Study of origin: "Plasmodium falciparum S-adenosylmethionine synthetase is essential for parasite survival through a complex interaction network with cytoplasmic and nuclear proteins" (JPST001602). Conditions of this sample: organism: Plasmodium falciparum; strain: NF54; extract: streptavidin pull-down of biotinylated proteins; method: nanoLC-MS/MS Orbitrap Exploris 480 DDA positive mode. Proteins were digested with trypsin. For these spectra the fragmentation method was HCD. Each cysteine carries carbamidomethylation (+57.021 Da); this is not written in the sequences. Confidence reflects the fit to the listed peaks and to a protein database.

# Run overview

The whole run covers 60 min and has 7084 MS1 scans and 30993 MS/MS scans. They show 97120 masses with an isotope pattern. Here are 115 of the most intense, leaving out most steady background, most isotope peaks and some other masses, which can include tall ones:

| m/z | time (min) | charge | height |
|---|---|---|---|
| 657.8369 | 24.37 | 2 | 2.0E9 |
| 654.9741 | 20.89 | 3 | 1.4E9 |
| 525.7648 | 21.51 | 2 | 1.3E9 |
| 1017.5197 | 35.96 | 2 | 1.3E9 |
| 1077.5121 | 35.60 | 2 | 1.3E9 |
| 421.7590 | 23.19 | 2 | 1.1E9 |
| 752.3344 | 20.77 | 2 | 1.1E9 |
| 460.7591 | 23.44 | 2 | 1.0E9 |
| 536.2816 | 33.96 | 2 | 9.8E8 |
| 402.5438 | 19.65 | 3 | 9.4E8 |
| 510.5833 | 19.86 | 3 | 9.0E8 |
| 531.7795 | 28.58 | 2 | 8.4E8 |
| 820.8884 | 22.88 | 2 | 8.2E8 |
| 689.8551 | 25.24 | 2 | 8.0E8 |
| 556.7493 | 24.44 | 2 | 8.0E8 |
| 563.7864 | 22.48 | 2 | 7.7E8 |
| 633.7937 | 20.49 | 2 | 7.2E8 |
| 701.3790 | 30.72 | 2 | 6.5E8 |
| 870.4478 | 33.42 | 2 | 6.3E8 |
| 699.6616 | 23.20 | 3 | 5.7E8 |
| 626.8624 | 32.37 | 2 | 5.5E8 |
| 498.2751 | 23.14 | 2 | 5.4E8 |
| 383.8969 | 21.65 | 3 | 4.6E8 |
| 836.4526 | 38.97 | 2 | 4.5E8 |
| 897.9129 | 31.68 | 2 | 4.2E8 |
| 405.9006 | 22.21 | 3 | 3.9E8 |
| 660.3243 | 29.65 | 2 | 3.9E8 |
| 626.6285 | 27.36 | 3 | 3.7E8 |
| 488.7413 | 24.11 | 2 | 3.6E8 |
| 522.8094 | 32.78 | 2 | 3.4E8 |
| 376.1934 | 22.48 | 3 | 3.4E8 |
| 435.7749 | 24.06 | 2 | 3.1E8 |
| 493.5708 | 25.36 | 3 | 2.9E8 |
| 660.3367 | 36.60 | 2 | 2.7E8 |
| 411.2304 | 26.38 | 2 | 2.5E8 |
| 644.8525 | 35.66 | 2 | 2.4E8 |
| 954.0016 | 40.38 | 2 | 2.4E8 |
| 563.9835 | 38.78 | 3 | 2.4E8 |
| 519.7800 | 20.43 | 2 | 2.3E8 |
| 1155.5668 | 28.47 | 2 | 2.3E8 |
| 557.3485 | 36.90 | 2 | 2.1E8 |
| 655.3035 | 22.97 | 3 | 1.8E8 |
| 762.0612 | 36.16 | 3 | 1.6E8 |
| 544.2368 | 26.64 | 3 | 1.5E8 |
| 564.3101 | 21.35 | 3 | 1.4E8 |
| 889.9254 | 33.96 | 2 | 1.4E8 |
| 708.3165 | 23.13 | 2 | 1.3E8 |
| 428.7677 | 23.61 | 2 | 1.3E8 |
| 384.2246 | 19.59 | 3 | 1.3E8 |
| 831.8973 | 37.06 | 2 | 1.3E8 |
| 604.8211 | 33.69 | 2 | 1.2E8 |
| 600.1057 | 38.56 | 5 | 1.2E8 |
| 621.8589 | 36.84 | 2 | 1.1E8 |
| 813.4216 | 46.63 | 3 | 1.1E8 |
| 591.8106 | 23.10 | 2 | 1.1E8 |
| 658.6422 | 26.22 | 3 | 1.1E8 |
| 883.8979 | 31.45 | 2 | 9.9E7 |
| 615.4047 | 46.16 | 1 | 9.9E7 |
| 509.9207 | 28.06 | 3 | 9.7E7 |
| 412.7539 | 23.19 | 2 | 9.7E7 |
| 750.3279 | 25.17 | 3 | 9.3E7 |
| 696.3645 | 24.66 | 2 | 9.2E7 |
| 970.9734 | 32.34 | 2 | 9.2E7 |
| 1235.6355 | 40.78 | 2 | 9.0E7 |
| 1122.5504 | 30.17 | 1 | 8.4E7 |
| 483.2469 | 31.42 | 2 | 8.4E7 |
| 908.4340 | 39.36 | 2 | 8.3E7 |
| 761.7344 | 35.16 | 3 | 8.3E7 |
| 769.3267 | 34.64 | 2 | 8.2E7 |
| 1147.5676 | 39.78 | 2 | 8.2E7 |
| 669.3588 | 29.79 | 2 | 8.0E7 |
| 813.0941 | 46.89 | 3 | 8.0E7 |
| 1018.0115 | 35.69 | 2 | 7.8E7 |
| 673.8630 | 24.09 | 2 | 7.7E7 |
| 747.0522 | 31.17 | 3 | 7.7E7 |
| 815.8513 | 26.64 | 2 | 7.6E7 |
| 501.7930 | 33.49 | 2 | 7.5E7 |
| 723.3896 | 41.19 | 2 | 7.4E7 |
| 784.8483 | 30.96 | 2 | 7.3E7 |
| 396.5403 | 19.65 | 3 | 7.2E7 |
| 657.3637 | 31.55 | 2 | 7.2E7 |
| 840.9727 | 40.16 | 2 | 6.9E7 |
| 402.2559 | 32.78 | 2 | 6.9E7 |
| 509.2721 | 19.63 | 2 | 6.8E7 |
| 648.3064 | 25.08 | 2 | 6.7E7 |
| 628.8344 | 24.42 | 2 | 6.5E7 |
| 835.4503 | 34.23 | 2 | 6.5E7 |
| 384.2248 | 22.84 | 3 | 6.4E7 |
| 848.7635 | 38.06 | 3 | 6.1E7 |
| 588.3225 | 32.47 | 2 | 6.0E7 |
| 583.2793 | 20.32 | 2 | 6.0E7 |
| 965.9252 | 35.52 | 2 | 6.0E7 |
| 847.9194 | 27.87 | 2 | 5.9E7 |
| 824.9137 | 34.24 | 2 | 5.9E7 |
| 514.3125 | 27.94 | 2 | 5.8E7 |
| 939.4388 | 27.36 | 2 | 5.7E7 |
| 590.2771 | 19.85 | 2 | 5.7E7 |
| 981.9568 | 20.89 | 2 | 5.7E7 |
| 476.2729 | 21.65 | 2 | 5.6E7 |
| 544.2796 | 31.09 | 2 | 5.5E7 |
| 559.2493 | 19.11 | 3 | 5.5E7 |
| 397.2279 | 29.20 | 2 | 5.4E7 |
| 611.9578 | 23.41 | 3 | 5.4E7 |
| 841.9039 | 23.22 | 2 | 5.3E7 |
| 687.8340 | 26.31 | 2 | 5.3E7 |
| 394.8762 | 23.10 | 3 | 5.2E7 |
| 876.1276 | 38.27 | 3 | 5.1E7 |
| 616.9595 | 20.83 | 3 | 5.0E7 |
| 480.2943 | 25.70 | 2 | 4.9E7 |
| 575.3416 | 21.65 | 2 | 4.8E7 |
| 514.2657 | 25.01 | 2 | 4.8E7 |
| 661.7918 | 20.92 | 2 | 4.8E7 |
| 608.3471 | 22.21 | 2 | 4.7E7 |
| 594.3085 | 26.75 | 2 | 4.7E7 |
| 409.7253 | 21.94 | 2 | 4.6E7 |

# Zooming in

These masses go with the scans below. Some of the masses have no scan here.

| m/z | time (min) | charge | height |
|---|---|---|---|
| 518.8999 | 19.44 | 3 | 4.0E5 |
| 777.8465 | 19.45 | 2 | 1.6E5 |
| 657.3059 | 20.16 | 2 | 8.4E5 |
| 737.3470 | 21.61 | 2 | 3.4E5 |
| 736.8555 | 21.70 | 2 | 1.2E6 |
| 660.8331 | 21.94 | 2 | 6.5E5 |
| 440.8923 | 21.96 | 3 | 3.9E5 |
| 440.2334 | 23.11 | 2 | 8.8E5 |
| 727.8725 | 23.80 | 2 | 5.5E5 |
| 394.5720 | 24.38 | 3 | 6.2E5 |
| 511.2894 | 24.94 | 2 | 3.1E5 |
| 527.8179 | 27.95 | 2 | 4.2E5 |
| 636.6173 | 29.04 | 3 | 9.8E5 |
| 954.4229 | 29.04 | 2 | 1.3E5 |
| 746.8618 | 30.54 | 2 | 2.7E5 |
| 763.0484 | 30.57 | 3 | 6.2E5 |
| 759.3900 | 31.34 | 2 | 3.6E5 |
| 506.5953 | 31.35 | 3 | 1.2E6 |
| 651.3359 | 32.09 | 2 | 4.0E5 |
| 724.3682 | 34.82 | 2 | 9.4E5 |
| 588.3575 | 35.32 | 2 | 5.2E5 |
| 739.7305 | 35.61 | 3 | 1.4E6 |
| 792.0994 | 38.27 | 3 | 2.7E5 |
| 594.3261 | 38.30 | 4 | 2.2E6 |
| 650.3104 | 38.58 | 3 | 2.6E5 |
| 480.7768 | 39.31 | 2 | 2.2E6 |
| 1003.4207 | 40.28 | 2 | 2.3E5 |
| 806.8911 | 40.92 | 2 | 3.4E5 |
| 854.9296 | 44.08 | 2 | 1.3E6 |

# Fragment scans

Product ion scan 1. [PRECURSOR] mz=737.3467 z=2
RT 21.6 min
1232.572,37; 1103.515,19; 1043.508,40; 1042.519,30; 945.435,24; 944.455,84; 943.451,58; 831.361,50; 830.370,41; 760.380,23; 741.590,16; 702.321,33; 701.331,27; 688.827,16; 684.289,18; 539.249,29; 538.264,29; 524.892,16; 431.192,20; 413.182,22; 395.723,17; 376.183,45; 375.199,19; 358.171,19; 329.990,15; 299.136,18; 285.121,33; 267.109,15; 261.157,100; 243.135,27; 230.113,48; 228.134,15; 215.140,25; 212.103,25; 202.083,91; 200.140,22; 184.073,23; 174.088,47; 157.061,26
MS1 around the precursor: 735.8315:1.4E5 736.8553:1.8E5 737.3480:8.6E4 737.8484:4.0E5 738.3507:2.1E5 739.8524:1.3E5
Best hit: NSTQVIEYYN(deam)NK, 0.80
Fragment ions: {"a2": 174.088, "b2-H2O": 184.073, "QV-CO internal": 200.140, "b2": 202.083, "TQ-H2O internal": 212.103, "IE-CO internal": 215.140, "QV internal": 228.134, "TQ internal": 230.113, "IE internal": 243.135, "y2": 261.157, "b3-H2O": 285.121, "y3": 376.183, "b4-H2O": 413.182, "b4": 431.192, "y4": 539.249, "y5": 702.321, "y6": 831.361, "y7": 944.455, "y8": 1043.508}

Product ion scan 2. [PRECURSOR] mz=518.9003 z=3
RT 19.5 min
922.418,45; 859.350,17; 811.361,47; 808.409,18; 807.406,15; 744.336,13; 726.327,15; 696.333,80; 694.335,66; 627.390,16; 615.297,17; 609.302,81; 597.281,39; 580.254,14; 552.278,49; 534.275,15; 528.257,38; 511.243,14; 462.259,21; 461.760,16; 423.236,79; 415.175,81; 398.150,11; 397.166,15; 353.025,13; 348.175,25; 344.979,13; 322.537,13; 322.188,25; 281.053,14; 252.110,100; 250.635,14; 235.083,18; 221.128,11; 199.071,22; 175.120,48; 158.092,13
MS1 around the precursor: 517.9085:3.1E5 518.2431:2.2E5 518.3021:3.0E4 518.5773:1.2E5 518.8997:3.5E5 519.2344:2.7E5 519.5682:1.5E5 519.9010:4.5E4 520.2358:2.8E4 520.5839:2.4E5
Best hit: NHYISEDSGETFR, 0.99
Fragment ions: {"y1-NH3": 158.092, "y1": 175.120, "b2-NH3": 235.083, "b2": 252.110, "y2": 322.188, "b3-H2O": 397.166, "b3-NH3": 398.150, "b3": 415.175, "y3": 423.236, "b4": 528.257, "y4-H2O": 534.275, "y4": 552.278, "b5-H2O": 597.281, "y5": 609.302, "b5": 615.297, "y6": 696.333, "b6-H2O": 726.327, "b6": 744.336, "y7": 811.361}

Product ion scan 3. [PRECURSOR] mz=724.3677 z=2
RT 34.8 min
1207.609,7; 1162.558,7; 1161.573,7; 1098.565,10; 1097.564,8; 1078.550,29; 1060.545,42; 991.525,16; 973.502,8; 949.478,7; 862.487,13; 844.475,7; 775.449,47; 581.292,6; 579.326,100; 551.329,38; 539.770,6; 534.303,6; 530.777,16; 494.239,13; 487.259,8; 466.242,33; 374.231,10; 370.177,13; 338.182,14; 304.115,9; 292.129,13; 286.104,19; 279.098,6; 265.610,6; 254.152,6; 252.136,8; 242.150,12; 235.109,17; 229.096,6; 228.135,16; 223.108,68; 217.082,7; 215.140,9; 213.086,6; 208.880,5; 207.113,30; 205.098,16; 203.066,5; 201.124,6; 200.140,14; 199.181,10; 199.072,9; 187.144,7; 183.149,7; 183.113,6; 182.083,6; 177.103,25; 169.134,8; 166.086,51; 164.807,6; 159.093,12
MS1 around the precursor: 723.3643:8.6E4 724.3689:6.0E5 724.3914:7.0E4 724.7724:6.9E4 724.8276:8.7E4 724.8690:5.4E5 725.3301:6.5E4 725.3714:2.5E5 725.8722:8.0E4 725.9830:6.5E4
Best hit: IQSHLPVSESFGF, 0.99
Fragment ions: {"y1": 166.086, "SE-H2O internal": 199.072, "y2-H2O": 205.098, "SF-CO internal": 207.113, "SE internal": 217.082, "y2": 223.108, "SF internal": 235.109, "b2": 242.150, "SES-H2O internal": 286.104, "SFG internal": 292.129, "SES internal": 304.115, "SHL internal": 338.182, "y3": 370.177, "b4": 466.242, "b9-H2O++": 487.259, "b10-H2O++": 530.777, "a5": 551.329, "b5": 579.326, "b7": 775.449, "b8-H2O": 844.475, "b8": 862.487, "b9": 991.525, "b10-H2O": 1060.545, "b10": 1078.550, "b11-H2O": 1207.609}

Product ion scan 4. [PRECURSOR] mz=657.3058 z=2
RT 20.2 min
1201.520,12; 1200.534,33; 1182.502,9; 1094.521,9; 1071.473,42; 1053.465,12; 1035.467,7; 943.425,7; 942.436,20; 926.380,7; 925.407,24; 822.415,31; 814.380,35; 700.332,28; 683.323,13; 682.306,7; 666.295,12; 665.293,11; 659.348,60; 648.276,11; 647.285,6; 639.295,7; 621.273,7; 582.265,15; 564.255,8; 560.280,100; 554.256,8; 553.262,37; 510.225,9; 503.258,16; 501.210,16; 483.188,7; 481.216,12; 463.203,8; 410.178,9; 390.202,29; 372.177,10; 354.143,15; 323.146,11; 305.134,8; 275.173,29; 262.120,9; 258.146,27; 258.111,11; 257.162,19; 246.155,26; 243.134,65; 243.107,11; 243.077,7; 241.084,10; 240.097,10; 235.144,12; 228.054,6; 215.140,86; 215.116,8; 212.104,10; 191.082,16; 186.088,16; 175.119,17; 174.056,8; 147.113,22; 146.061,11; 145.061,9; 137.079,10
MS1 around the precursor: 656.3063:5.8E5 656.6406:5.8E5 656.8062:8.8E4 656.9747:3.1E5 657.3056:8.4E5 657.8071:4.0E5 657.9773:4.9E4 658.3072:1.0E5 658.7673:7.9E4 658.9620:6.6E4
Best hit: IEEQNFYDQK, 0.99
Fragment ions: {"y1": 147.113, "a2": 215.140, "EQ-H2O internal": 240.097, "b2": 243.134, "y2-H2O": 257.162, "EQ internal": 258.111, "y2-NH3": 258.146, "NF internal": 262.120, "y2": 275.173, "b3": 372.177, "y3": 390.202, "y7-NH3++": 463.203, "y4": 553.262, "y5": 700.332, "y6": 814.380, "y7-NH3": 925.407, "y7": 942.436, "y8-H2O": 1053.465, "y8": 1071.473, "y9-H2O": 1182.502, "y9": 1200.534}

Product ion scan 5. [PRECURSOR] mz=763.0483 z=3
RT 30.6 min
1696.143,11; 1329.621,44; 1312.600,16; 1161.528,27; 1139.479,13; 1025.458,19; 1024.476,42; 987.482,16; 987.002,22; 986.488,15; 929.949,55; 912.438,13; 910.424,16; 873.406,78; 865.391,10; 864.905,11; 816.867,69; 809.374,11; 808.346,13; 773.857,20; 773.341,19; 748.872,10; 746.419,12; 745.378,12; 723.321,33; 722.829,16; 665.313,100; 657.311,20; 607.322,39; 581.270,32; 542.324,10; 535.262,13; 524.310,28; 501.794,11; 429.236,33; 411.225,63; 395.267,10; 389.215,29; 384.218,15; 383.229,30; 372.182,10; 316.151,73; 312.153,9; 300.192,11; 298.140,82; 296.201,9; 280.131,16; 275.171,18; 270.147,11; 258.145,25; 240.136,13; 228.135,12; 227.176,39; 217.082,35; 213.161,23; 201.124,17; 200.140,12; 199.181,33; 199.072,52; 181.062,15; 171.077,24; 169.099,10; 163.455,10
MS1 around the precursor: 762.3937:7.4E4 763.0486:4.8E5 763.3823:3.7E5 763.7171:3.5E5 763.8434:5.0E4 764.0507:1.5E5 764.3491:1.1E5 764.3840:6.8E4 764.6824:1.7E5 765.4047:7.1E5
Best hit: ESVLLLSTDPAHNTSDAFNQK, 0.99
Fragment ions: {"PA internal": 169.099, "b2-H2O": 199.072, "LL-CO internal": 199.181, "LS internal": 201.124, "VL internal": 213.161, "b2": 217.082, "LL internal": 227.176, "y2-NH3": 258.145, "y2": 275.171, "b3-H2O": 298.140, "SVL internal": 300.192, "b3": 316.151, "y3-NH3": 372.182, "y3": 389.215, "b4-H2O": 411.225, "b4": 429.236, "b5-H2O": 524.310, "b5": 542.324, "y10++": 581.270, "y5": 607.322, "y12++": 665.313, "y13++": 722.829, "y14++": 773.341, "y15-NH3++": 808.346, "y7": 809.374, "y15++": 816.867, "y16-NH3++": 864.905, "y16++": 873.406, "y8": 910.424, "y17++": 929.949, "y18++": 986.488, "y9": 1024.476, "y10": 1161.528, "y12-NH3": 1312.600, "y12": 1329.621}

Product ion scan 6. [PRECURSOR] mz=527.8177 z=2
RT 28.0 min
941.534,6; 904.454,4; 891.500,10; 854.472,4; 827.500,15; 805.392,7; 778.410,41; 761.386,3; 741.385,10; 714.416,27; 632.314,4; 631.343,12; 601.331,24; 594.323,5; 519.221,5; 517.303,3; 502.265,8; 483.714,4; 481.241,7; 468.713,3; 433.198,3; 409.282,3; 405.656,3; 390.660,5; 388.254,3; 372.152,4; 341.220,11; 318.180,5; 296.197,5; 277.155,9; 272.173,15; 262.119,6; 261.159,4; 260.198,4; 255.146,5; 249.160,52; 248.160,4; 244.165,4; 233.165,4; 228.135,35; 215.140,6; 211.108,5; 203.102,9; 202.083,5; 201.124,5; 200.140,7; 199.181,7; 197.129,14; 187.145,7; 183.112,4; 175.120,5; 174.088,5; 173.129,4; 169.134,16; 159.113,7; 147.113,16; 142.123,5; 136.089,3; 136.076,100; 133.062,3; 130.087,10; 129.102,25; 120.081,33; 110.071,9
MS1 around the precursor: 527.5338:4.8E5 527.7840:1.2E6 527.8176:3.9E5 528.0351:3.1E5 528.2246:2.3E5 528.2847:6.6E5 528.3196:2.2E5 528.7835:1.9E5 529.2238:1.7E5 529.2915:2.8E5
Best hit: INIIVTEPR, 0.99
Fragment ions: {"y1": 175.120, "a2": 200.140, "b2-NH3": 211.108, "b2": 228.135, "y2-NH3": 255.146, "y2": 272.173, "b3": 341.220, "y4": 502.265, "y5": 601.331, "y6": 714.416, "y7": 827.500, "y8": 941.534}

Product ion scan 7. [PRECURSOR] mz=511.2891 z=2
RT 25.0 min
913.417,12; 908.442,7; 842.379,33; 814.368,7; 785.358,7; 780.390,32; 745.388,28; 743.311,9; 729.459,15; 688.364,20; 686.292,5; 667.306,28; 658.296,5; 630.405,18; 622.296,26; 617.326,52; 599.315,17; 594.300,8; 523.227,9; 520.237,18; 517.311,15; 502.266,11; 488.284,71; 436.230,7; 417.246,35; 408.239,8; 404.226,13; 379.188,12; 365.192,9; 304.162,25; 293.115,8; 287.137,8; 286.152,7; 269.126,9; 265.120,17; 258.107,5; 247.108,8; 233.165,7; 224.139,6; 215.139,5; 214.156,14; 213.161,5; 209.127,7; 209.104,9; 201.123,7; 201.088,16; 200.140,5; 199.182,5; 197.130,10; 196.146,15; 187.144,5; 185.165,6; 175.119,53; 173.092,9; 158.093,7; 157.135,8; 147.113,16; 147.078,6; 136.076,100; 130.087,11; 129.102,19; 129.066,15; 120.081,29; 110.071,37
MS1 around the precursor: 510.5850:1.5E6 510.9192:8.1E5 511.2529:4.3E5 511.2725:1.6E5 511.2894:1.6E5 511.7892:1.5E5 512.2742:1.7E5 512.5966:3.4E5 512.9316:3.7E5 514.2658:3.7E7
Best hit: EYVLITQR, 0.80
Fragment ions: {"Y immonium": 136.076, "y1-NH3": 158.093, "y1": 175.119, "a2": 265.120, "y2-NH3": 286.152, "b2": 293.115, "y3": 404.226, "y4": 517.311, "y6": 729.459}

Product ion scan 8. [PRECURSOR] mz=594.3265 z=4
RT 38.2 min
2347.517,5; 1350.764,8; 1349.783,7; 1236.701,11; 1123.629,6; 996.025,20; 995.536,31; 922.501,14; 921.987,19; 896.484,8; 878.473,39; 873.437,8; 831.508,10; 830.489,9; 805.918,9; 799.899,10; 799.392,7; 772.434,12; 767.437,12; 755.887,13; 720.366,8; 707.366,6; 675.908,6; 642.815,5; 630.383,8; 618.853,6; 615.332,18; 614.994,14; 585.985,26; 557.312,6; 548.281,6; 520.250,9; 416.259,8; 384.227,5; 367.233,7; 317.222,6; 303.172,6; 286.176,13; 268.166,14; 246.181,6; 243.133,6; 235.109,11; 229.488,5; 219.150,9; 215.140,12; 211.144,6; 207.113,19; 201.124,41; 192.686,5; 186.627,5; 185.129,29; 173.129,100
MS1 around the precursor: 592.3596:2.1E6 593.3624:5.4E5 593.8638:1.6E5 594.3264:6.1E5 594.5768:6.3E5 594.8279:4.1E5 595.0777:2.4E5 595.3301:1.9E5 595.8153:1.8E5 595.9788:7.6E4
Best hit: AITVFSPDGHLLQVEHALEAVK, 0.99
Fragment ions: {"TV-CO internal": 173.129, "b2": 185.129, "TV internal": 201.124, "FS-CO internal": 207.113, "IT internal": 215.140, "FS internal": 235.109, "LE internal": 243.133, "y2": 246.181, "b3-H2O": 268.166, "b3": 286.176, "y3": 317.222, "b4-H2O": 367.233, "y7++": 384.227, "PDGHL internal": 520.250, "y16+++": 585.985, "y17+++": 614.994, "y17+++ 13C": 615.332, "y11++": 618.853, "y6": 630.383, "y7": 767.437, "y14++": 772.434, "y16++": 878.473, "y8": 896.484, "y17++": 921.987, "y11": 1236.701, "y12": 1349.783}

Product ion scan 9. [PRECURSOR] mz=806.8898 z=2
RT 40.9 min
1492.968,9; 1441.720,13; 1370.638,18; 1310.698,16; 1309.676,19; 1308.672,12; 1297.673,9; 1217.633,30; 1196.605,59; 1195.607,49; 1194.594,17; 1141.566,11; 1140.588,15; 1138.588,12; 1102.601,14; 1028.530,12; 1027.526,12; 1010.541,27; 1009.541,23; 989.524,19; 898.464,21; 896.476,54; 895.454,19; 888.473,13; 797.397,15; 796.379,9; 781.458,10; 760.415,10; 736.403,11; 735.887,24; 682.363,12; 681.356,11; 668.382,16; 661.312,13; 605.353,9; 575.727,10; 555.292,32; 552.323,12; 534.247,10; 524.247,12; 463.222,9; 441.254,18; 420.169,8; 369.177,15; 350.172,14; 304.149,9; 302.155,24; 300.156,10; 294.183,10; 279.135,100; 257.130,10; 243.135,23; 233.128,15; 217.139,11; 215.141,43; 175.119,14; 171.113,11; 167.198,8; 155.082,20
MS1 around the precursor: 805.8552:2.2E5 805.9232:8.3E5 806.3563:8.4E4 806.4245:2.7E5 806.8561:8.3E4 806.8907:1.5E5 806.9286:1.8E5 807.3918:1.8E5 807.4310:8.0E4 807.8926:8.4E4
Best hit: IEDNNMDIINFFK, 0.99
Fragment ions: {"a2": 215.141, "b2": 243.135, "y2": 294.183, "y3": 441.254, "y4": 555.292, "y5": 668.382, "y6": 781.458, "y7": 896.476, "y8": 1027.526, "y8 13C": 1028.530, "y9": 1141.566, "y11": 1370.638}

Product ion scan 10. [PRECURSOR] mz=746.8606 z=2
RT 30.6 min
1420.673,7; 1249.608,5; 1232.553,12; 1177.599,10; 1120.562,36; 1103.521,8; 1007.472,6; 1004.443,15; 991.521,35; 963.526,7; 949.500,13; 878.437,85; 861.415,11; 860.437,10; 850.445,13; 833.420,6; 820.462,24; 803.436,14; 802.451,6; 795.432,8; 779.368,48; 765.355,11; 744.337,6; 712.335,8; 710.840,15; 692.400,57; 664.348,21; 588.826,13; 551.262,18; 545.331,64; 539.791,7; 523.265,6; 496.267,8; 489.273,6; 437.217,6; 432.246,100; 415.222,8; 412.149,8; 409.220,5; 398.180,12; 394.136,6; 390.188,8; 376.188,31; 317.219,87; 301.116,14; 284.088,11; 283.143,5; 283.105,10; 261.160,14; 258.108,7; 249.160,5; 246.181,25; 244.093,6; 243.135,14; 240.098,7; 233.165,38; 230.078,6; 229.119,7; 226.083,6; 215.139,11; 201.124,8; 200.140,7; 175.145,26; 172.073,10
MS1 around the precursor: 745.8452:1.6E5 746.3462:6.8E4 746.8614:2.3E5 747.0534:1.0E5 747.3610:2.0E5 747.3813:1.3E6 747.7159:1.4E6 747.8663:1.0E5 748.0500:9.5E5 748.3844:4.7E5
Best hit: no reliable match

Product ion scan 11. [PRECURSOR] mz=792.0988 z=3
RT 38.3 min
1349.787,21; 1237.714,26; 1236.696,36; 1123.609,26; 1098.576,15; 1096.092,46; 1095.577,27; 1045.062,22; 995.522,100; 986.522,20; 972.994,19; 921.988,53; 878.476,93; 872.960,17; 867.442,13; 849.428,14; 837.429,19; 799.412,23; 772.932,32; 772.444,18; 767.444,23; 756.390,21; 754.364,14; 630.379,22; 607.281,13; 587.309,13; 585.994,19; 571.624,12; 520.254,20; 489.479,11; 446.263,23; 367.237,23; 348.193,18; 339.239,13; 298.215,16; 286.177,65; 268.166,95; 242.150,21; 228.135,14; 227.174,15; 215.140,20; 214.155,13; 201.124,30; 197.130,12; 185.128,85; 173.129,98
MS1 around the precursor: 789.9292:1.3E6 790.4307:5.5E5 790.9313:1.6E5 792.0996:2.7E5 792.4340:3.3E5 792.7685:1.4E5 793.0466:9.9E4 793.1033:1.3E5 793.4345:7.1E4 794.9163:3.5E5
The same neutral mass as scan 8, in a different charge state and at about the same time. The peaks in common include that scan's b3, y6, y7, y11, y12, y14++, y16++ and y17++.
Best hit: AITVFSPDGHLLQVEHALEAVK, 0.99
Fragment ions: {"TV-CO internal": 173.129, "b2": 185.128, "IT-H2O internal": 197.130, "TV internal": 201.124, "LQ-CO internal": 214.155, "IT internal": 215.140, "LL internal": 227.174, "QV internal": 228.135, "LQ internal": 242.150, "b3-H2O": 268.166, "b3": 286.177, "TVF internal": 348.193, "b4-H2O": 367.237, "y4": 446.263, "PDGHL internal": 520.254, "y6": 630.379, "y7": 767.444, "y14++": 772.444, "b16++": 872.960, "y16++": 878.476, "y17++": 921.988, "y18-H2O++": 986.522, "y18++": 995.522, "y19++": 1045.062, "y20++": 1095.577, "y10": 1123.609, "y11": 1236.696, "y12": 1349.787}

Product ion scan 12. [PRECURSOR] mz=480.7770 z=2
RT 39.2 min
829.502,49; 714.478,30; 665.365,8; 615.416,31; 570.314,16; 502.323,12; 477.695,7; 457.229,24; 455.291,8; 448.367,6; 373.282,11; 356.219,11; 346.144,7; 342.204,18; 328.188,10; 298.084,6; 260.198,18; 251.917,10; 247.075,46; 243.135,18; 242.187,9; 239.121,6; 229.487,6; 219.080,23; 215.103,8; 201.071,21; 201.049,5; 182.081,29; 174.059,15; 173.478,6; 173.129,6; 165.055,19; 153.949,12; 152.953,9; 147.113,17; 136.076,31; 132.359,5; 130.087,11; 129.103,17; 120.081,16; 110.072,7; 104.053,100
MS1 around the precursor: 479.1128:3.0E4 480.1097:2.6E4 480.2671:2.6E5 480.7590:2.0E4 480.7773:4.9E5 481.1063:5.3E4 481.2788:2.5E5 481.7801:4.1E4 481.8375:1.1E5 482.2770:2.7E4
Best hit: MDVLELLK, 0.99
Fragment ions: {"M immonium": 104.053, "y1-H2O": 129.103, "y1-NH3": 130.087, "y1": 147.113, "DV internal": 215.103, "a2": 219.080, "y2-H2O": 242.187, "LE internal": 243.135, "b2": 247.075, "y2": 260.198, "DVL internal": 328.188, "VLE internal": 342.204, "b3": 346.144, "LEL internal": 356.219, "y3": 373.282, "VLEL internal": 455.291, "DVLE internal": 457.229, "y4": 502.323, "y5": 615.416, "y6": 714.478, "y7": 829.502}

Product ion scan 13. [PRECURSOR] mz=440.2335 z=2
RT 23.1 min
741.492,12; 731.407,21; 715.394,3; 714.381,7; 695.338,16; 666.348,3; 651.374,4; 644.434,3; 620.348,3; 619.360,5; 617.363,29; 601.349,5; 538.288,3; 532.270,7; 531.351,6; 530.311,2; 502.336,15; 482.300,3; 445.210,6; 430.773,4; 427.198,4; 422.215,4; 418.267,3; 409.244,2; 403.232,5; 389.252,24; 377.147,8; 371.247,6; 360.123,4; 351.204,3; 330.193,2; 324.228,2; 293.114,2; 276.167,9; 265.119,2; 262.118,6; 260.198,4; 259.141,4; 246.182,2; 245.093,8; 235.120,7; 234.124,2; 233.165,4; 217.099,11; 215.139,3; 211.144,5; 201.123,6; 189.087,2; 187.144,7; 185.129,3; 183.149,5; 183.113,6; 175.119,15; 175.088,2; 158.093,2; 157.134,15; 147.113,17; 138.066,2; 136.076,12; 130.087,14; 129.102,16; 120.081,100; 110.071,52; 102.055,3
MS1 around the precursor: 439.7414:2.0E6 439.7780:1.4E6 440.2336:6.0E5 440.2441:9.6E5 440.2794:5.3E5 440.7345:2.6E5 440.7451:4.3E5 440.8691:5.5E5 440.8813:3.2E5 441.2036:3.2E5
Best hit: ALYELDR, 0.45
Fragment ions: {"E immonium": 102.055, "Y immonium": 136.076, "a2": 157.134, "y1-NH3": 158.093, "y1": 175.119, "b2": 185.129, "y3": 403.232, "y4": 532.270, "y5": 695.338}
Likely also present: HPIISALK [z=2] - y1 147.113, b2 235.120, y2 260.198, y4 418.267, y5 531.351, b6 619.360, y6 644.434, y7 741.492

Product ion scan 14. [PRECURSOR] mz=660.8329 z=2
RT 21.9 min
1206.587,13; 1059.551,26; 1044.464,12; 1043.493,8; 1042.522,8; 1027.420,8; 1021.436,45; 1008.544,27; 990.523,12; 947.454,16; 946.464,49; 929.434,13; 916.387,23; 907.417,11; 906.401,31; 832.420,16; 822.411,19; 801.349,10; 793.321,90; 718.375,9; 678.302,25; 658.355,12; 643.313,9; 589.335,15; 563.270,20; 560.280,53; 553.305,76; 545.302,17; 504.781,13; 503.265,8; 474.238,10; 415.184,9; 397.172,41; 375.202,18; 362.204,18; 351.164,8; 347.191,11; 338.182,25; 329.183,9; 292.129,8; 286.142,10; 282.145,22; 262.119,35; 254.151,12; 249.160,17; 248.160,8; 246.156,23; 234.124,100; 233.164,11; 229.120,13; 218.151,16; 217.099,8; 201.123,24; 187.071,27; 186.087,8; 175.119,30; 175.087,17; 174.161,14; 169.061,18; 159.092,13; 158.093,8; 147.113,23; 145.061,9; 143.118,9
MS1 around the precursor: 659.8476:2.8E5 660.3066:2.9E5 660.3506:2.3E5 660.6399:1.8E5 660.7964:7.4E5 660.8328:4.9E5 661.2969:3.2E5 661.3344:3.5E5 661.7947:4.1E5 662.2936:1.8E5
Best hit: NFINNENINTK, 0.99
Fragment ions: {"y1": 147.113, "a2": 234.124, "y2": 248.160, "b2": 262.119, "INT internal": 329.183, "y3": 362.204, "b3": 375.202, "y5": 589.335, "y6": 718.375, "y7": 832.420, "y8-NH3": 929.434, "y8": 946.464, "y9-NH3": 1042.522, "y9": 1059.551}
Likely also present: EGLDIDDSEEAK [z=2] - b2 187.071, y2 218.151, y3 347.191, b4 415.184, y5 563.270, y7 793.321, y8 906.401, y9 1021.436

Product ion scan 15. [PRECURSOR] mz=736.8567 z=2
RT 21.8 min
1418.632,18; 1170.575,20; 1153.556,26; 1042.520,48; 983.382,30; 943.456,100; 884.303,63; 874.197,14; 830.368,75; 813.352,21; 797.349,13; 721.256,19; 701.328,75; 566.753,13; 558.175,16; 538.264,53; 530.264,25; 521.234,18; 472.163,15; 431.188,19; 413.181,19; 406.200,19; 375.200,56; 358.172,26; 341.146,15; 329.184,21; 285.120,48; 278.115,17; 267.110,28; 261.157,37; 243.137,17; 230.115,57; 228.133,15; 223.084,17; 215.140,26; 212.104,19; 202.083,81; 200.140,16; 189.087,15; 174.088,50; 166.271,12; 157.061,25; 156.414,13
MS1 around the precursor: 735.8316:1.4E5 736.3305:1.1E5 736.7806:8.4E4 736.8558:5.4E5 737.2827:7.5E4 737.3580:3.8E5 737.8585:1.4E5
Best hit: NSTQVIEYYNNK, 0.99
Fragment ions: {"a2": 174.088, "ST internal": 189.087, "QV-CO internal": 200.140, "b2": 202.083, "TQ-H2O internal": 212.104, "IE-CO internal": 215.140, "QV internal": 228.133, "TQ internal": 230.115, "IE internal": 243.137, "y2": 261.157, "YN internal": 278.115, "b3-H2O": 285.120, "TQV internal": 329.184, "y3-NH3": 358.172, "y3": 375.200, "IEY internal": 406.200, "b4-H2O": 413.181, "b4": 431.188, "y4-NH3": 521.234, "b5": 530.264, "y4": 538.264, "y5": 701.328, "y6-NH3": 813.352, "y6": 830.368, "y7": 943.456, "y8": 1042.520, "y9-NH3": 1153.556, "y9": 1170.575}

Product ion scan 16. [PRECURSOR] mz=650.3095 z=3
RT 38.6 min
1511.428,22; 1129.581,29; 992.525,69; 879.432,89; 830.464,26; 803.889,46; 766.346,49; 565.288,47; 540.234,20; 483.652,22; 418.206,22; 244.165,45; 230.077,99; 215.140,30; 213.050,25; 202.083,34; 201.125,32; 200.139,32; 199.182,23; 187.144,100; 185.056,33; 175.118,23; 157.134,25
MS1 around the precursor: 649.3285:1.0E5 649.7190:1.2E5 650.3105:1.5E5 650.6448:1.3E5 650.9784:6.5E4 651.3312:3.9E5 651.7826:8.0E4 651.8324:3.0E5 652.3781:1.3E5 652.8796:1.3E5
Best hit: DNLSNFEHIINSFQDR, 0.99
Fragment ions: {"y1": 175.118, "LS internal": 201.125, "a2": 202.083, "b2-NH3": 213.050, "b2": 230.077, "y3": 418.206, "y9++": 565.288, "y6": 766.346, "y13++": 803.889, "y7": 879.432, "y8": 992.525, "y9": 1129.581}

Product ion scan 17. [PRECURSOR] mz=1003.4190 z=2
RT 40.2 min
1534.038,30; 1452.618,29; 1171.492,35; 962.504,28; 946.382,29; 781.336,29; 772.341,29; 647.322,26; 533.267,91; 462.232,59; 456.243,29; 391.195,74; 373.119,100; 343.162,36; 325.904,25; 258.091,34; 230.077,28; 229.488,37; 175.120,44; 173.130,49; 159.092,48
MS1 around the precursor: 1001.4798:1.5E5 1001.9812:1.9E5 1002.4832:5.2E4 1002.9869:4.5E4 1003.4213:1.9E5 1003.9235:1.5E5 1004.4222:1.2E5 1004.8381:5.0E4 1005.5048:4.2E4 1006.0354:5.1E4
Best hit: no peptide assigned

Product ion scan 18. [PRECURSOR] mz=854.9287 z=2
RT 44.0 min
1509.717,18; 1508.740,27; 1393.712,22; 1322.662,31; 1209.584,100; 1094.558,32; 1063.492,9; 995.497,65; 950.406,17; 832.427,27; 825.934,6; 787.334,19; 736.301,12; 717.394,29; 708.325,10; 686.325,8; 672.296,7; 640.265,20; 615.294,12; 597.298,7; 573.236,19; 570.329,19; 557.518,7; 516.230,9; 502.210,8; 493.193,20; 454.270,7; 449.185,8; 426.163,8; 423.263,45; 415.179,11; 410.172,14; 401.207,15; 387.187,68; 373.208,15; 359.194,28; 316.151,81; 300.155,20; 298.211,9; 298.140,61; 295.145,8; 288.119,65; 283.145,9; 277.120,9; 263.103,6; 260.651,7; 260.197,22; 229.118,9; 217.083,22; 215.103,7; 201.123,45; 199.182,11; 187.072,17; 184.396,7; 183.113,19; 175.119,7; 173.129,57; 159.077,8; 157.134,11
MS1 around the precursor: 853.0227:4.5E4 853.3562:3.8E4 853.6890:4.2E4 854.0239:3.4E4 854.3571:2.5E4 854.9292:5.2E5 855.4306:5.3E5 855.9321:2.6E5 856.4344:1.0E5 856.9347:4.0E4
Best hit: VTDAIDVYDFFYIK, 0.99
Fragment ions: {"DA-CO internal": 159.077, "a2": 173.129, "b2-H2O": 183.113, "DA internal": 187.072, "b2": 201.123, "DV internal": 215.103, "TD internal": 217.083, "ID internal": 229.118, "y2": 260.197, "DF internal": 263.103, "TDA internal": 288.119, "FF internal": 295.145, "b3-H2O": 298.140, "DAI internal": 300.155, "b3": 316.151, "a4": 359.194, "b4": 387.187, "TDAI internal": 401.207, "DFF internal": 410.172, "y3": 423.263, "YDF internal": 426.163, "DVYD internal": 493.193, "y4": 570.329, "YDFF internal": 573.236, "b6-H2O": 597.298, "b6": 615.294, "y5": 717.394, "y6": 832.427, "y7": 995.497, "y8": 1094.558, "y9": 1209.584, "y10": 1322.662, "y11": 1393.712, "y12": 1508.740}

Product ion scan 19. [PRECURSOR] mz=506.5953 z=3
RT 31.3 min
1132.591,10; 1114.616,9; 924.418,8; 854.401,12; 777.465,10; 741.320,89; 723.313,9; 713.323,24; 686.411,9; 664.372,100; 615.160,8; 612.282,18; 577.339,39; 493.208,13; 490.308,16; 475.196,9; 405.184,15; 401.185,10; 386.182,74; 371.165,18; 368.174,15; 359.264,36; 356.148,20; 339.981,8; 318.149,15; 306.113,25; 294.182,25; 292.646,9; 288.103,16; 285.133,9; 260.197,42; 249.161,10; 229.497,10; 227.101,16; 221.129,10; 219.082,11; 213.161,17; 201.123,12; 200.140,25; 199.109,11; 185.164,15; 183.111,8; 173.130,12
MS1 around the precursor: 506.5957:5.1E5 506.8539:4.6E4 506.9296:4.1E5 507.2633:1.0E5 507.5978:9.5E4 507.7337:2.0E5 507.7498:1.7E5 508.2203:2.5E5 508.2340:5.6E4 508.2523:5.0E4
Best hit: TFHPEEISSMVLK, 0.99
Fragment ions: {"IS-CO internal": 173.130, "IS-H2O internal": 183.111, "VL-CO internal": 185.164, "PE-CO internal": 199.109, "IS internal": 201.123, "VL internal": 213.161, "SM internal": 219.082, "a2": 221.129, "PE internal": 227.101, "y2": 260.197, "FH internal": 285.133, "SSM-H2O internal": 288.103, "SSM internal": 306.113, "SMV internal": 318.149, "PEE internal": 356.148, "y3": 359.264, "b3-H2O": 368.174, "b6++": 371.165, "b3": 386.182, "SSMV internal": 405.184, "y4": 490.308, "HPEE internal": 493.208, "y5": 577.339, "b5": 612.282, "y6": 664.372, "a6": 713.323, "b6-H2O": 723.313, "b6": 741.320, "y7": 777.465, "b7": 854.401, "y10": 1132.591}

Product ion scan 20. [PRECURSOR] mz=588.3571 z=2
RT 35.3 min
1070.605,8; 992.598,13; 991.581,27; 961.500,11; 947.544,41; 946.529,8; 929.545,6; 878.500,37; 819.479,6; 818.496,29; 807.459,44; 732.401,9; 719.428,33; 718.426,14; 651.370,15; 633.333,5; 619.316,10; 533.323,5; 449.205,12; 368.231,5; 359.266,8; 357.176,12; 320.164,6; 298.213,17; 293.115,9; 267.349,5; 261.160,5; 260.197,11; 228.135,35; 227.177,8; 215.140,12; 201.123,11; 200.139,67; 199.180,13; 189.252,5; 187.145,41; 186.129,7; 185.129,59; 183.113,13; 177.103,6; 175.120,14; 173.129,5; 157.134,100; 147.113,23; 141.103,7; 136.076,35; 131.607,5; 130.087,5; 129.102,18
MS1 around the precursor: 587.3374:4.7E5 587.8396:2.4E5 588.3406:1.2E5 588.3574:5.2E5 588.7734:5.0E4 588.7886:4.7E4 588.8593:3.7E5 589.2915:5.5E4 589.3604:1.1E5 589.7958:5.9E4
Best hit: AILAGVYEVIK, 0.99
Fragment ions: {"y1-H2O": 129.102, "y1-NH3": 130.087, "Y immonium": 136.076, "y1": 147.113, "a2": 157.134, "b2": 185.129, "b2 13C": 186.129, "IL-CO internal": 199.180, "IL internal": 227.177, "AGV internal": 228.135, "y2": 260.197, "YE internal": 293.115, "b3": 298.213, "y3": 359.266, "GVYE internal": 449.205, "y5": 651.370, "y7": 807.459, "y8": 878.500, "y9": 991.581}

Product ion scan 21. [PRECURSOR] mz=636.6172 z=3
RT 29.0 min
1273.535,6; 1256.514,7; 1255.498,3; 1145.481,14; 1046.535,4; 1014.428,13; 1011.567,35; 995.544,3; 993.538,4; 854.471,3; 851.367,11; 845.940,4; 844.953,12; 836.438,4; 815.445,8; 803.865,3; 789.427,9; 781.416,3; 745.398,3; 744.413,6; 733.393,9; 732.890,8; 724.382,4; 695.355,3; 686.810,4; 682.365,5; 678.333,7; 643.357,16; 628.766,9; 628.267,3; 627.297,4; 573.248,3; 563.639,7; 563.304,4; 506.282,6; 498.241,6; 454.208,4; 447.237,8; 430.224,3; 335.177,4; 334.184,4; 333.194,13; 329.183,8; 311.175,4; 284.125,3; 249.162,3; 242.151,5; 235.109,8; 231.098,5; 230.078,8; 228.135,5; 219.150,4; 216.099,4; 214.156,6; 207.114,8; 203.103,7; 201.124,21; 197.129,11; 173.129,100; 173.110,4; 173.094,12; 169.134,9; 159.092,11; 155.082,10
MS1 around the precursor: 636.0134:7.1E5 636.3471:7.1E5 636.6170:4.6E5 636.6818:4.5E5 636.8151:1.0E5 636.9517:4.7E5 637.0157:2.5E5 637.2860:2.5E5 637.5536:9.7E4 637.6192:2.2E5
Best hit: ATESFVQMYSHEYGMK, 0.99
Fragment ions: {"b2-H2O": 155.082, "b2": 173.094, "b3-H2O": 284.125, "y3": 335.177, "y4": 498.241, "y9++": 573.248, "y10-H2O++": 628.267, "y10-NH3++": 628.766, "y11++": 686.810, "y13++": 803.865, "y7": 851.367, "y8": 1014.428, "y9": 1145.481, "y10-NH3": 1256.514, "y10": 1273.535}
Likely also present: SLQLTNTHPVATPVNWK [z=3] - b2 201.124, b3 329.183, y2 333.194, y3 447.237, y5 643.357, y6 744.413, y7 815.445, y9 1011.567

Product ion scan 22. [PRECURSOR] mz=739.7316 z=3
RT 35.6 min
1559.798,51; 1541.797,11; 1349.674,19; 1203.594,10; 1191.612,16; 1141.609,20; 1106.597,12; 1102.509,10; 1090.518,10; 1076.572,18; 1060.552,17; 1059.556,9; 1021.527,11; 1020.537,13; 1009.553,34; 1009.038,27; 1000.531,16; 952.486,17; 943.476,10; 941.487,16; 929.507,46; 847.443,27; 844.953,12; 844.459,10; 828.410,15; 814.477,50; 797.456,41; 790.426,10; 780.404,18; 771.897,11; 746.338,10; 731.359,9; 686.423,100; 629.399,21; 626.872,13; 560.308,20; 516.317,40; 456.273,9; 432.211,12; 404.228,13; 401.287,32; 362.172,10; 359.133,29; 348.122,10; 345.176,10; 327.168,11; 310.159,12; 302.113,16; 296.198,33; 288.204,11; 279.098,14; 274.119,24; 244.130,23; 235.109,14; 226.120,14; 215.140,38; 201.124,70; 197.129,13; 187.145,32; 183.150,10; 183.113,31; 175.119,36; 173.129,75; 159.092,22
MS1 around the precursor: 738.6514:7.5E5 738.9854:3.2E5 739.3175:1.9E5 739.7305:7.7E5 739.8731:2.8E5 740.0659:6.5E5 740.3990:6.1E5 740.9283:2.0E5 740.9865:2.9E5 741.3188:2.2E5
Best hit: VTLTDKPLGTDFDQGIDIIR, 0.99
Fragment ions: {"a2": 173.129, "y1": 175.119, "b2-H2O": 183.113, "TL-CO internal": 187.145, "TL-H2O internal": 197.129, "b2": 201.124, "TL internal": 215.140, "DK internal": 244.130, "y2": 288.204, "b3-H2O": 296.198, "TDK-H2O internal": 327.168, "TDK internal": 345.176, "y3": 401.287, "y4": 516.317, "y5": 629.399, "y6": 686.423, "y14-NH3++": 771.897, "y14++": 780.404, "y7-NH3": 797.456, "y7": 814.477, "y15++": 844.459, "y15++ 13C": 844.953, "y8": 929.507, "y17-H2O++": 943.476, "y17++": 952.486, "y18-NH3++": 1000.531, "y18++": 1009.038, "b10-NH3": 1009.553, "y19++": 1059.556, "y9": 1076.572, "b11": 1141.609, "y10": 1191.612, "y12": 1349.674, "y14-H2O": 1541.797, "y14": 1559.798}

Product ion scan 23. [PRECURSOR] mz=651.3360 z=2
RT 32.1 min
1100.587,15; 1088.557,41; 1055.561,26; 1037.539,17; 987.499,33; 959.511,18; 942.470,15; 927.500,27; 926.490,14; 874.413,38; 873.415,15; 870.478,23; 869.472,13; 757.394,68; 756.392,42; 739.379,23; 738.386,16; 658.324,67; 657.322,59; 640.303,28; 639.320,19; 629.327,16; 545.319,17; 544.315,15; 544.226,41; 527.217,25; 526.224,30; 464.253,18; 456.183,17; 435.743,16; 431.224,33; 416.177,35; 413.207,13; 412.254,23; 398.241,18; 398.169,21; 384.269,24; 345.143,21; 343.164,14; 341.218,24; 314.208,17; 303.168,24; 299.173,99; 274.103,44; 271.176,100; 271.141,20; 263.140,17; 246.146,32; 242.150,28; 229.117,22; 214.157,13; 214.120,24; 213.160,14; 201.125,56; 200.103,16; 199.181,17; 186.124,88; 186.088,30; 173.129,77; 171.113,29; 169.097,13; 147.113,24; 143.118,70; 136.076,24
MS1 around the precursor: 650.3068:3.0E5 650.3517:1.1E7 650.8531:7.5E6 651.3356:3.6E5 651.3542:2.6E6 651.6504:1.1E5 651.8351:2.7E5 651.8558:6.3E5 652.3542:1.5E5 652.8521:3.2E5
Best hit: NVEEEVDNILK, 0.90
Fragment ions: {"y1": 147.113, "a2": 186.124, "b2": 214.120, "b3": 343.164, "y8-NH3": 942.470, "y8": 959.511, "y9": 1088.557}

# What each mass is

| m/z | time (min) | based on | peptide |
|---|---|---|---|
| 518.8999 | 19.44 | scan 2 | NHYISEDSGETFR |
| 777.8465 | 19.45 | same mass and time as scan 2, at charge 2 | NHYISEDSGETFR |
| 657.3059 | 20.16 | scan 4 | IEEQNFYDQK |
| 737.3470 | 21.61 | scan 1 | NSTQVIEYYN(deam)NK (uncertain) |
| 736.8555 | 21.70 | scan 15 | NSTQVIEYYNNK |
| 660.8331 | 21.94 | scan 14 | NFINNENINTK |
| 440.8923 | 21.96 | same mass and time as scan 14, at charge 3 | NFINNENINTK |
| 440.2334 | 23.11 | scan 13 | ALYELDR (only a guess) |
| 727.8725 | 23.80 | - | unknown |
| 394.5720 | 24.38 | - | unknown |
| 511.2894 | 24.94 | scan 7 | EYVLITQR (uncertain) |
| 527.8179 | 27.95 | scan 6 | INIIVTEPR |
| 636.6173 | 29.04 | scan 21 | ATESFVQMYSHEYGMK |
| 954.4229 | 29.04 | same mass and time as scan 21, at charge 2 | ATESFVQMYSHEYGMK |
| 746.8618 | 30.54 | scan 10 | unknown |
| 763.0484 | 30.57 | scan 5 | ESVLLLSTDPAHNTSDAFNQK |
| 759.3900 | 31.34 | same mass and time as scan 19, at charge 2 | TFHPEEISSMVLK |
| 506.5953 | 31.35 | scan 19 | TFHPEEISSMVLK |
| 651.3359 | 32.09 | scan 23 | NVEEEVDNILK |
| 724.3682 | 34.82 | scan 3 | IQSHLPVSESFGF |
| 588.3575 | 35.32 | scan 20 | AILAGVYEVIK |
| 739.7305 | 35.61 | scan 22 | VTLTDKPLGTDFDQGIDIIR |
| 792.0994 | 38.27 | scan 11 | AITVFSPDGHLLQVEHALEAVK |
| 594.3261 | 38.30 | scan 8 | AITVFSPDGHLLQVEHALEAVK |
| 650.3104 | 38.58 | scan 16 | DNLSNFEHIINSFQDR |
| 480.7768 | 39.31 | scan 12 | MDVLELLK |
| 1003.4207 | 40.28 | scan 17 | unknown |
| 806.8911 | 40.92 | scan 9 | IEDNNMDIINFFK |
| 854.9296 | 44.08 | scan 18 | VTDAIDVYDFFYIK |